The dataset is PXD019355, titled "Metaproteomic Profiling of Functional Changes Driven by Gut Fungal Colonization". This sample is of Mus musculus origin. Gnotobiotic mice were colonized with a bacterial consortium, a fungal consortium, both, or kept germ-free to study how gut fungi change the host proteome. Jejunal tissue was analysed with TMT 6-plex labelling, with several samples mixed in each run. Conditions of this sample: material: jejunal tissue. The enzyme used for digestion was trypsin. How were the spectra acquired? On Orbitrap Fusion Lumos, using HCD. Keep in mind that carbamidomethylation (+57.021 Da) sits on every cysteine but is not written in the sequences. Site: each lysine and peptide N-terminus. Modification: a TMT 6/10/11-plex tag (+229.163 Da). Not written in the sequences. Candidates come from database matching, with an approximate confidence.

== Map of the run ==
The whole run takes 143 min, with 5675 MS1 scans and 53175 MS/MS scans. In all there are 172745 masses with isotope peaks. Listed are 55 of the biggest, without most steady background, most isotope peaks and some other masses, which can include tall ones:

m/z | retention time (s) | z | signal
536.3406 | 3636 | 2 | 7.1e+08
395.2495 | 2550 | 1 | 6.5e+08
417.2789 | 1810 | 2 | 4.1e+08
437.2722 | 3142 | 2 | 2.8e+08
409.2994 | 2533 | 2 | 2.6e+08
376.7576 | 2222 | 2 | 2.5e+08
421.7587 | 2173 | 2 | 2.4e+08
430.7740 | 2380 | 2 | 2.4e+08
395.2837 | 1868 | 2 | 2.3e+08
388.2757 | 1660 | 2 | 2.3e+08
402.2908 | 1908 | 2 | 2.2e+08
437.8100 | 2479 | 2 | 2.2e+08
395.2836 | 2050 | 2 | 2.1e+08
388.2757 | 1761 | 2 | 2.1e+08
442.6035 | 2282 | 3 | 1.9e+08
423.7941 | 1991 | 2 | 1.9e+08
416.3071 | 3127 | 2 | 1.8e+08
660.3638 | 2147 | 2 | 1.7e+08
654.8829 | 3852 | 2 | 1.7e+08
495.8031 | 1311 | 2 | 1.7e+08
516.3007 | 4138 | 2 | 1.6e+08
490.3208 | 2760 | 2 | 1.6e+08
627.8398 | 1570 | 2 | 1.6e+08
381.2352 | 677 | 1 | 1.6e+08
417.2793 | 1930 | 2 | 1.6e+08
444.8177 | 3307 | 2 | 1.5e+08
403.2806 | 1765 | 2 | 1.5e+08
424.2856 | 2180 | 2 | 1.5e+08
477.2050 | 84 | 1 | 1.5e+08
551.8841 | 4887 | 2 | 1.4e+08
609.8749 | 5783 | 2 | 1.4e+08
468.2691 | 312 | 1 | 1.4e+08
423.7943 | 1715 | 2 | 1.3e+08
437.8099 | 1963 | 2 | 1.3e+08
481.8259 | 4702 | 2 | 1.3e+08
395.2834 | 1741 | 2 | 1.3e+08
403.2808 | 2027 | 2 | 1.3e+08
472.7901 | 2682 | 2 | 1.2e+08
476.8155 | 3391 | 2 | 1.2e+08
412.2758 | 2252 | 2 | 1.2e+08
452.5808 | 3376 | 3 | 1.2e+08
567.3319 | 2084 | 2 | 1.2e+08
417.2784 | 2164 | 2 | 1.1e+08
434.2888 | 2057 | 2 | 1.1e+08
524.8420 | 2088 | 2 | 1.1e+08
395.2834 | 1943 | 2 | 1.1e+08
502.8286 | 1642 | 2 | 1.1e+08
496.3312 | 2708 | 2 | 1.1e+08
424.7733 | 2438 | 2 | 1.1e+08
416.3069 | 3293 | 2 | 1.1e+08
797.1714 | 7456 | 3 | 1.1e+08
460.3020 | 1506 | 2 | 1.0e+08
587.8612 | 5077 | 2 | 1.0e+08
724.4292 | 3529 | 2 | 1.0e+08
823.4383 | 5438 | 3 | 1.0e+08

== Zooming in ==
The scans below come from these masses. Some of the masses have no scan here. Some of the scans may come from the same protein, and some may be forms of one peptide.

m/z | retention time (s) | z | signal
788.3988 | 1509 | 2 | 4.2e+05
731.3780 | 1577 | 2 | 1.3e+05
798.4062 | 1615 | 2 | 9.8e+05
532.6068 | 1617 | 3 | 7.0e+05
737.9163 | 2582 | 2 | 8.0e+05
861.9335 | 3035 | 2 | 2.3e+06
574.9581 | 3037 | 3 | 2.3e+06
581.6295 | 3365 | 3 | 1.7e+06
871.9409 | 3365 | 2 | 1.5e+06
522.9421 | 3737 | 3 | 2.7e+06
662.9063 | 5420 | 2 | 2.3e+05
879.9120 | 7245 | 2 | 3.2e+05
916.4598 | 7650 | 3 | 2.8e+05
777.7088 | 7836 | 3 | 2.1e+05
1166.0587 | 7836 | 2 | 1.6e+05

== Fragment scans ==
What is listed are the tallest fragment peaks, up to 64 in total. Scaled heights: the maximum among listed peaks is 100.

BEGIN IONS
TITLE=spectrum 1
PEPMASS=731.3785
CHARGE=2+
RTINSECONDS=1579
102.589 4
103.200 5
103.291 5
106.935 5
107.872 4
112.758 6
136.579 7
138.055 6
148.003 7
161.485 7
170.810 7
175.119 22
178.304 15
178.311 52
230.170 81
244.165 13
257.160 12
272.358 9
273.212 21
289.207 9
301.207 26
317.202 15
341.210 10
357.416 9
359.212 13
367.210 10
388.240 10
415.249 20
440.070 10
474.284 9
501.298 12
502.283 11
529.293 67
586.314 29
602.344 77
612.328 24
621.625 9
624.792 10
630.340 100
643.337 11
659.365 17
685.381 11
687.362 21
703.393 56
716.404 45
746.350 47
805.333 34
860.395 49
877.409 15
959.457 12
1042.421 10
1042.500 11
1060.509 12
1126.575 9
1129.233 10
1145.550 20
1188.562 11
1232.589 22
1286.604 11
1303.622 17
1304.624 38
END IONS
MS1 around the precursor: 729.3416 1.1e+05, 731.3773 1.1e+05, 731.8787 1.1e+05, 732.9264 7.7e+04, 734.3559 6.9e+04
Candidate: SANEDNVTQVR (99%)
Protein: Catalase (Cat, P24270)
Matched peaks:
y1	175.119
intact tag	230.170
y2-NH3	257.160
a1	289.207
b1	317.202
b2	388.240
a3	474.284
b3	502.283
y6	716.404
b5	746.350
b6	860.395
b7	959.457
b8-H2O	1042.500
b8	1060.509
y10	1145.550
b9	1188.562

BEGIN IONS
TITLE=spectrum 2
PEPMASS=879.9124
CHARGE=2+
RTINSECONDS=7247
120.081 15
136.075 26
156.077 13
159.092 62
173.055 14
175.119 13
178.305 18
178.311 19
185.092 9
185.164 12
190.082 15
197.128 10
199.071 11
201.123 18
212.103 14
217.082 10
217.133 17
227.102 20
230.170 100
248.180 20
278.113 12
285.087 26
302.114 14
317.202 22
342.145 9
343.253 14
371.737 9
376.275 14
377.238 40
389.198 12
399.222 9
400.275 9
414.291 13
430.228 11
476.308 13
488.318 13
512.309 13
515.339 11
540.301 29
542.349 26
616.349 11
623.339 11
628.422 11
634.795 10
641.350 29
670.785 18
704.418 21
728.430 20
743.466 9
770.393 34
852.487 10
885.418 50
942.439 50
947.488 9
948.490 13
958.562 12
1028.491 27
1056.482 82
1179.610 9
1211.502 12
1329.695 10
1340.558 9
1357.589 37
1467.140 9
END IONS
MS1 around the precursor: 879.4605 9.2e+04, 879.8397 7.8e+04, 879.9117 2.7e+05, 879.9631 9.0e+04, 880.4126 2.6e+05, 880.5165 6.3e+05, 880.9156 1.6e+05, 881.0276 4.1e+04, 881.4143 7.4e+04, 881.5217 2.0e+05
Candidate: FYTEDGNWDLVGN (99%)
Protein: Catalase (Cat, P24270)
Matched peaks:
imm. F	120.081
imm. Y	136.075
imm. W	159.092
y2-NH3	173.055
y2	190.082
intact tag	230.170
int(WD)	302.114
b1	377.238
a2	512.309
b2	540.301
b3-H2O	623.339
b3	641.350
b4	770.393
b5	885.418
b6	942.439
a7	1028.491
b7	1056.482
b9-NH3	1340.558
b9	1357.589

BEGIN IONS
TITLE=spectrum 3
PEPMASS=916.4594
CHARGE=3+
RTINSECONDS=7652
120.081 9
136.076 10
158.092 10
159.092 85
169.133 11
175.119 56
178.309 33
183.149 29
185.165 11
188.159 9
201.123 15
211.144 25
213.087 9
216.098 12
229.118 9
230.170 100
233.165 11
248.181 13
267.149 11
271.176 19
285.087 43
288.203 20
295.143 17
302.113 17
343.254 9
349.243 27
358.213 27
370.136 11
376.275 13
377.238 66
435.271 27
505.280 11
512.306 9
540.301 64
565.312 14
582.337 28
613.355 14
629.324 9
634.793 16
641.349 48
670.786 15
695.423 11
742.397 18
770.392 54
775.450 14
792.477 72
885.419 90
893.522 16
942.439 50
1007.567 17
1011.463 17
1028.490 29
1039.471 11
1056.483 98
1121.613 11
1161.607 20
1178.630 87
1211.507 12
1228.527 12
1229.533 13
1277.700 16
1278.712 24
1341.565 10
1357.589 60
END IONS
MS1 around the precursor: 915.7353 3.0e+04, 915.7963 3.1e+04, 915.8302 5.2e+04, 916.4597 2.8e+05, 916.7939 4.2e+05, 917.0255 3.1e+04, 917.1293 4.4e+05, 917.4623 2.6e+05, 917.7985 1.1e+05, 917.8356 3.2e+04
Compared with scan 2, this peptide measures about 988.55 Da heavier. Recurring here: that scan's b1, b2, b3, b4, b5, b6, b7 and b9. Moved by the same mass: scan 2's y2 to 1178.630 (y10 here).
Candidate: FYTEDGNWDLVGNNTPIFFIR (99%)
Protein: Catalase (Cat, P24270)
Matched peaks:
imm. F	120.081
imm. Y	136.076
y1-NH3	158.092
imm. W	159.092
y1	175.119
int(PI-CO)	183.149
int(DL-CO)	201.123
int(PI)	211.144
int(NT)	216.098
int(DL)	229.118
intact tag	230.170
int(FF-CO)	267.149
y2-NH3	271.176
y2	288.203
int(FF)	295.143
int(WD)	302.113
a1	349.243
int(PIF)	358.213
b1	377.238
y3	435.271
int(PIFF)	505.280
a2	512.306
b2	540.301
y4-NH3	565.312
y4	582.337
a3	613.355
b3	641.349
y5	695.423
a4	742.397
b4	770.392
y6-NH3	775.450
y6	792.477
b5	885.419
y7	893.522
b6	942.439
y8	1007.567
a7	1028.490
b7	1056.483
y9	1121.613
y10-NH3	1161.607
y10	1178.630
y11	1277.700
y11 13C	1278.712
b9	1357.589

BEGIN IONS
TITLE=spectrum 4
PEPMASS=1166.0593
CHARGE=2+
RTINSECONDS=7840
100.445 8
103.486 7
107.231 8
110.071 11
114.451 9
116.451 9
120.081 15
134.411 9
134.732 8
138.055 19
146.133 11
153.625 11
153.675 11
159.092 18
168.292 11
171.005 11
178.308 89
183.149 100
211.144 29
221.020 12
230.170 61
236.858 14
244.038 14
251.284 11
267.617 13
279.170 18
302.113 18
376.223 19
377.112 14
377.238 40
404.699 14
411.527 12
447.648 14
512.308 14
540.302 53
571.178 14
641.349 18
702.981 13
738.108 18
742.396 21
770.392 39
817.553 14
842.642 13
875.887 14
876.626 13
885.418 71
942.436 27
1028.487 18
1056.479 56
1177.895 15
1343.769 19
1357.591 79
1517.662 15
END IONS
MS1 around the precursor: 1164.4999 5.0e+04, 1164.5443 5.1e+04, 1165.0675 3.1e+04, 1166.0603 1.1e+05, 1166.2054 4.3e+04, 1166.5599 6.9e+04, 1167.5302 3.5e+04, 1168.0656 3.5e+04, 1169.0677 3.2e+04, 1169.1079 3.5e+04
Relative to scan 3, the neutral mass is about 416.25 Da lighter. The peaks in common include that scan's b1, b2, b3, b4, b5, b6, b7 and b9. Moved by the same mass: that scan's y5 to 279.170 (y2 here), y6 to 376.223 (y3 here).
Candidate: FYTEDGNWDLVGNNTPIF (99%)
Protein: Catalase (Cat, P24270)
Matched peaks:
imm. F	120.081
imm. W	159.092
intact tag	230.170
y2	279.170
y3	376.223
b1	377.238
a2	512.308
b2	540.302
b3	641.349
a4	742.396
b4	770.392
b5	885.418
b6	942.436
a7	1028.487
b7	1056.479
b9	1357.591

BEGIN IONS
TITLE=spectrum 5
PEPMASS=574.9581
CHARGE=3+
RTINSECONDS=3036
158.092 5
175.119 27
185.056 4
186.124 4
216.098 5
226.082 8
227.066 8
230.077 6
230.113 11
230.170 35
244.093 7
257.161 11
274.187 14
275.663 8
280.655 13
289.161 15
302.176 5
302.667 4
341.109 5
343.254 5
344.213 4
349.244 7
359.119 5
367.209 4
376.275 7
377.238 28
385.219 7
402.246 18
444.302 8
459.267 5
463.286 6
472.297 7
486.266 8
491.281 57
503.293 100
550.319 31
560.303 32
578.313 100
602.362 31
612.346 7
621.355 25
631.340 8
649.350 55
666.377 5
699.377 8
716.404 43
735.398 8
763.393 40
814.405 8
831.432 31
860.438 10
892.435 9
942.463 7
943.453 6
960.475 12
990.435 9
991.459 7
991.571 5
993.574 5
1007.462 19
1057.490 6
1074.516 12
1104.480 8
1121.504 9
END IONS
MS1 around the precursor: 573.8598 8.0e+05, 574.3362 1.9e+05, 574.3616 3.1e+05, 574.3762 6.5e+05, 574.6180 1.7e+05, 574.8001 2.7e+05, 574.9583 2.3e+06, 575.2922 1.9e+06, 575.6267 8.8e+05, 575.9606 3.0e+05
Relative to scan 1, this peptide measures about 261.11 Da heavier. The peaks in common include scan 1's y1 and y6. Shifted by that mass: scan 1's b1 to 578.313 (b3 here), b2 to 649.350 (b4 here), b3 to 763.393 (b5 here), b5 to 1007.462 (b7 here), b6 to 1121.504 (b8 here).
Candidate: FNSANEDNVTQVR (99%)
Protein: Catalase (Cat, P24270)
Matched peaks:
y1-NH3	158.092
y1	175.119
int(NE-CO)	216.098
int(NE-H2O)	226.082
int(DN)	230.077
int(TQ)	230.113
intact tag	230.170
int(NE)	244.093
y2-NH3	257.161
y2	274.187
int(NED-H2O)	341.109
a1	349.244
int(NED)	359.119
b1	377.238
y3-NH3	385.219
y3	402.246
a2	463.286
y4-NH3	486.266
b2	491.281
y4	503.293
a3	550.319
b3-H2O	560.303
b3	578.313
y5	602.362
a4	621.355
b4-H2O	631.340
b4	649.350
y6-NH3	699.377
y6	716.404
a5	735.398
b5	763.393
y7-NH3	814.405
y7	831.432
b6	892.435
y8-H2O	942.463
y8-NH3	943.453
y8	960.475
b7-NH3	990.435
b7	1007.462
y9-NH3	1057.490
y9	1074.516
b8-NH3	1104.480
b8	1121.504

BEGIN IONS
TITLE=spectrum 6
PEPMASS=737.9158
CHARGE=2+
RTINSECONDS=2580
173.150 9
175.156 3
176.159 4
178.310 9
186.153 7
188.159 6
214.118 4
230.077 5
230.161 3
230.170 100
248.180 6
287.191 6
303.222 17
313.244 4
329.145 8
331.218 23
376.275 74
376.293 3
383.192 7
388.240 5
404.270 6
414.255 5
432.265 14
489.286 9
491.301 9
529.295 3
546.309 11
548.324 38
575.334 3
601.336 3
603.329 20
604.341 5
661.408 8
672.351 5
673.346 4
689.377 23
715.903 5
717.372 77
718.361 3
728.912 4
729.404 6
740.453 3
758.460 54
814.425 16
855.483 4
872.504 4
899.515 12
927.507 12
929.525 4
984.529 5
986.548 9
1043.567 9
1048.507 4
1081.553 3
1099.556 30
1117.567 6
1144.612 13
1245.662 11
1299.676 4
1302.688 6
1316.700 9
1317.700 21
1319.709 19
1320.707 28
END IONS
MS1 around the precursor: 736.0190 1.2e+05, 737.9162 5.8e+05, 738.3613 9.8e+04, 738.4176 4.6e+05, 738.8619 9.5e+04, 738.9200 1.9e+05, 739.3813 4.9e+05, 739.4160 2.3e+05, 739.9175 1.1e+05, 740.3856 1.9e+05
Candidate: TTGGGNPIGDK (99%)
Protein: Catalase (Cat, P24270)
Matched peaks:
intact tag	230.170
a1	303.222
b1	331.218
y1	376.275
int(PIGD)	383.192
a2	404.270
b2-H2O	414.255
b2	432.265
b3	489.286
y2	491.301
b4	546.309
y3	548.324
a5	575.334
b5	603.329
y4	661.408
a6	689.377
b6	717.372
precursor-H2O++	728.912
precursor-NH3++	729.404
y5-H2O	740.453
y5	758.460
b7	814.425
y6-NH3	855.483
y6	872.504
a8	899.515
b8	927.507
y7	929.525
b9	984.529
y8	986.548
y9	1043.567
b10-H2O	1081.553
b10	1099.556
y10	1144.612

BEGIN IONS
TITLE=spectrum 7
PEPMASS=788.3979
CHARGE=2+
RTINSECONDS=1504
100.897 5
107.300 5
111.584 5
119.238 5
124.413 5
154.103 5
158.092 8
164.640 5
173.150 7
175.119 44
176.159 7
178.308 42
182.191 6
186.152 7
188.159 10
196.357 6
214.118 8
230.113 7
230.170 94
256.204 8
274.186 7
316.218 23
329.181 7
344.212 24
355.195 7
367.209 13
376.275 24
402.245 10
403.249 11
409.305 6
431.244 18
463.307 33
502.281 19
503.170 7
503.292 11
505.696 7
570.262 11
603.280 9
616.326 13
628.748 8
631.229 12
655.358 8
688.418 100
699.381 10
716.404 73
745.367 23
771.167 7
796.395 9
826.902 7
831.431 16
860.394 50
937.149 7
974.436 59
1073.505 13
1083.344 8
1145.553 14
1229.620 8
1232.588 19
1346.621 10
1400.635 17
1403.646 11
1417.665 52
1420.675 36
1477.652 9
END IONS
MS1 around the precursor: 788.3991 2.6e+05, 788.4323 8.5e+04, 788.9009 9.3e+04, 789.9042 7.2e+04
Compared with scan 1, the neutral mass is about 114.04 Da heavier. The peaks in common include that scan's y1, y6 and y10. Shifted by that mass: that scan's b1 to 431.244 (b2 here), b2 to 502.281 (b3 here), b3 to 616.326 (b4 here), b5 to 860.394 (b6 here), b6 to 974.436 (b7 here).
Candidate: NSANEDNVTQVR (99%)
Protein: Catalase (Cat, P24270)
Matched peaks:
y1-NH3	158.092
y1	175.119
int(NV)	214.118
int(TQ)	230.113
intact tag	230.170
y2	274.186
a1	316.218
int(VTQ)	329.181
b1	344.212
y3	402.245
a2	403.249
b2	431.244
b3	502.281
y4	503.292
b4	616.326
y6-NH3	699.381
y6	716.404
b5	745.367
y7	831.431
b6	860.394
b7	974.436
b8	1073.505
y10	1145.553
y11	1232.588

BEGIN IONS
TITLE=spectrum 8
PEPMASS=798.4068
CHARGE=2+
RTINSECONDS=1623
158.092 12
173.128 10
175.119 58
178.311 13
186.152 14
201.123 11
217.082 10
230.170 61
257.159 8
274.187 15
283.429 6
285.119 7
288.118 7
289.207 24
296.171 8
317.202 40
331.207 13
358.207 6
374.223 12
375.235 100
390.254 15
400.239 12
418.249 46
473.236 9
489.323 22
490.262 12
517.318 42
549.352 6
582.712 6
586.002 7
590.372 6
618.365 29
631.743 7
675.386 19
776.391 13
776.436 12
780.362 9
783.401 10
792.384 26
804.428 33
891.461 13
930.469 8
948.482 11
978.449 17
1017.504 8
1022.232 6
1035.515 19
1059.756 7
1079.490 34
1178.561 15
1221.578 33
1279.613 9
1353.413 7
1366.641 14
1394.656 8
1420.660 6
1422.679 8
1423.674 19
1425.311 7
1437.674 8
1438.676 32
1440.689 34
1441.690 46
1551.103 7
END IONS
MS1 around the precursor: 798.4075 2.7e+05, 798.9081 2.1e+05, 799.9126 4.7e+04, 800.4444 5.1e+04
Candidate: STVTGESGSADTVR (99%)
Protein: Catalase (Cat, P24270)
Matched peaks:
y1-NH3	158.092
int(TV-CO)	173.128
y1	175.119
int(TV)	201.123
int(ES)	217.082
intact tag	230.170
y2-NH3	257.159
y2	274.187
int(TGE)	288.118
a1	289.207
b1	317.202
y3-NH3	358.207
y3	375.235
a2	390.254
b2-H2O	400.239
b2	418.249
y4-NH3	473.236
a3	489.323
y4	490.262
b3	517.318
a4	590.372
b4	618.365
b5	675.386
a6	776.436
y8	792.384
b6	804.428
b7	891.461
b8-H2O	930.469
b8	948.482
y10	978.449
b9-H2O	1017.504
b9	1035.515
y11	1079.490
y12	1178.561
b11	1221.578
y13	1279.613

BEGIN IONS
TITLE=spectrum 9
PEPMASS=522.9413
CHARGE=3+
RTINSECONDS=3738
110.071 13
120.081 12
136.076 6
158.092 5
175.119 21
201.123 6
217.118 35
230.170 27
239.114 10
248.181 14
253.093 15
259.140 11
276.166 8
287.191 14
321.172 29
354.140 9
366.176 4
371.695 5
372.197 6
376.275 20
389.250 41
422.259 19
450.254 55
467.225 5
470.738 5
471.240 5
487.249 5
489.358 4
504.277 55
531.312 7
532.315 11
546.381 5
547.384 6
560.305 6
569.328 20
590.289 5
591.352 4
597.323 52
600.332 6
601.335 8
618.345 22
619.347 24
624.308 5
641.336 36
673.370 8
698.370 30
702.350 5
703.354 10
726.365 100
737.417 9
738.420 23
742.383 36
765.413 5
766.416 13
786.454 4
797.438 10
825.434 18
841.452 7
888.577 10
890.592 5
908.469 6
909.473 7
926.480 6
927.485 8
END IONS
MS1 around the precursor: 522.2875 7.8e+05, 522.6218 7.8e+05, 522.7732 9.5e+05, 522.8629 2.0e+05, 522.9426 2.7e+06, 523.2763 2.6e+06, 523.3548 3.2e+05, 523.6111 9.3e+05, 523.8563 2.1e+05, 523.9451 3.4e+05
Candidate: GYFEVTHDITR (99%)
Protein: Catalase (Cat, P24270)
Matched peaks:
imm. H	110.071
imm. F	120.081
imm. Y	136.076
y1-NH3	158.092
y1	175.119
int(VT)	201.123
intact tag	230.170
int(TH)	239.114
int(HD)	253.093
y2-NH3	259.140
y2	276.166
b1	287.191
y5++	321.172
int(THD)	354.140
int(HDI)	366.176
y6++	371.695
y3	389.250
a2	422.259
b2	450.254
int(EVTH)	467.225
y4-NH3	487.249
y4	504.277
a3	569.328
b3	597.323
y5-NH3	624.308
y5	641.336
a4	698.370
b4	726.365
y6	742.383
a5	797.438
b5	825.434
y7	841.452
b6-H2O	908.469
b6	926.480

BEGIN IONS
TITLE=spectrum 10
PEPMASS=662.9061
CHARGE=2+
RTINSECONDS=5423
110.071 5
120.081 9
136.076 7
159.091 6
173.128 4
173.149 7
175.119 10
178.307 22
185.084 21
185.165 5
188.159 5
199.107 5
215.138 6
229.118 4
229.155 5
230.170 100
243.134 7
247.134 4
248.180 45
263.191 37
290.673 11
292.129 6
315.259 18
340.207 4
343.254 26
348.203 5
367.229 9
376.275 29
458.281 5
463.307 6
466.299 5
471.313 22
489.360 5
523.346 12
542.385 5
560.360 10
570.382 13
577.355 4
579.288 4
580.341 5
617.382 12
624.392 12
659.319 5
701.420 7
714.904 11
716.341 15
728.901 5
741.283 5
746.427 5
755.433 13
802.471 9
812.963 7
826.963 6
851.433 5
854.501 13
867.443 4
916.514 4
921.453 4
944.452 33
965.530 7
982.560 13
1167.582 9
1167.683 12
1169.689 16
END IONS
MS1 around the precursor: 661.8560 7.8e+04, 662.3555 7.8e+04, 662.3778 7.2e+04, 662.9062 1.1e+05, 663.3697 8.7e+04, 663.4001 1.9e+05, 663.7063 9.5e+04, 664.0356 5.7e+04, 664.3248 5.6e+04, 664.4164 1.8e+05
Candidate: IQVMTFK (99%)
Protein: Catalase (Cat, P24270)
Matched peaks:
imm. F	120.081
intact tag	230.170
a1	315.259
b1	343.254
y1	376.275
b2	471.313
y2	523.346
a3	542.385
b3	570.382
y3	624.392
b4	701.420
y4	755.433
b5	802.471
y5	854.501
y6-NH3	965.530
y6	982.560

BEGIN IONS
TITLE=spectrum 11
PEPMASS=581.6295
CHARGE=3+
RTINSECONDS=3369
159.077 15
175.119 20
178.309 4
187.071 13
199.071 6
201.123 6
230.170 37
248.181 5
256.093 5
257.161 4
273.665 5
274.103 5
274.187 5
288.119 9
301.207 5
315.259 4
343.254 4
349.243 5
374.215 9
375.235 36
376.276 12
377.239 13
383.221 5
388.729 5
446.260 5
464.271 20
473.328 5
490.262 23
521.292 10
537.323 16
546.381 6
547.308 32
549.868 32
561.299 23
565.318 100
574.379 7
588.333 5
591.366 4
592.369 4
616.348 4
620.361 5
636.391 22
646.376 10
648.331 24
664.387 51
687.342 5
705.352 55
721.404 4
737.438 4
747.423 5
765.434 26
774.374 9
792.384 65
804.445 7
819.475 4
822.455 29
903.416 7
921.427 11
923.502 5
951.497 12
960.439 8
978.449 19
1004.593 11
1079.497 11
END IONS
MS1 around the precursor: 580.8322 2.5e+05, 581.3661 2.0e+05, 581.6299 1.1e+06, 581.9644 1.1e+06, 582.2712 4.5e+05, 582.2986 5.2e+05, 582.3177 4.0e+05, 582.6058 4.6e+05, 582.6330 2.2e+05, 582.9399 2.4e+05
Against scan 8, this peptide measures about 147.07 Da heavier. Recurring here: that scan's y1, y2, y3, y4, y8, y10 and y11. Shifted by that mass: that scan's b1 to 464.271 (b2 here), b2 to 565.318 (b3 here), b3 to 664.387 (b4 here), b4 to 765.434 (b5 here), b5 to 822.455 (b6 here).
Candidate: FSTVTGESGSADTVR (99%)
Protein: Catalase (Cat, P24270)
Matched peaks:
int(TG)	159.077
y1	175.119
int(GE)	187.071
int(TV)	201.123
intact tag	230.170
int(GES-H2O)	256.093
y2-NH3	257.161
int(GES)	274.103
y2	274.187
int(TGE)	288.119
a1	349.243
y3	375.235
b1	377.239
b2-H2O	446.260
b2	464.271
y4	490.262
a3	537.323
b3-H2O	547.308
y5	561.299
b3	565.318
a4	636.391
b4-H2O	646.376
y6	648.331
b4	664.387
y7-H2O	687.342
y7	705.352
a5	737.438
b5-H2O	747.423
b5	765.434
y8-H2O	774.374
y8	792.384
b6-H2O	804.445
b6	822.455
y9-H2O	903.416
y9	921.427
a7	923.502
b7	951.497
y10-H2O	960.439
y10	978.449
y11	1079.497

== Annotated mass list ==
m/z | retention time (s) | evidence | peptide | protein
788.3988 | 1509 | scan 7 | NSANEDNVTQVR | Cat
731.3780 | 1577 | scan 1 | SANEDNVTQVR | Cat
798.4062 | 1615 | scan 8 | STVTGESGSADTVR | Cat
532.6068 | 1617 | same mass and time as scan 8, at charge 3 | STVTGESGSADTVR | Cat
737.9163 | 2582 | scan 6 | TTGGGNPIGDK | Cat
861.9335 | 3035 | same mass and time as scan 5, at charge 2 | FNSANEDNVTQVR | Cat
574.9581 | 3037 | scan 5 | FNSANEDNVTQVR | Cat
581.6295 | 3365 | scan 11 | FSTVTGESGSADTVR | Cat
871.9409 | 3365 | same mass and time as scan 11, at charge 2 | FSTVTGESGSADTVR | Cat
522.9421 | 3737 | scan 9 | GYFEVTHDITR | Cat
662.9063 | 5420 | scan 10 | IQVMTFK | Cat
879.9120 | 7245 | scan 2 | FYTEDGNWDLVGN | Cat
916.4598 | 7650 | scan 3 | FYTEDGNWDLVGNNTPIFFIR | Cat
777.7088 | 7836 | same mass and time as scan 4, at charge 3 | FYTEDGNWDLVGNNTPIF | Cat
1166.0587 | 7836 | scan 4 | FYTEDGNWDLVGNNTPIF | Cat

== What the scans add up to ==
- Scans 1, 2, 3, 4, 5, 6, 7, 8, 9, 10 and 11: 11 peptides of Catalase (Cat, P24270). These scans cover residues 28-38, 83-93, 113-127, 136-156, 281-287 and 432-444 of its 527 residues.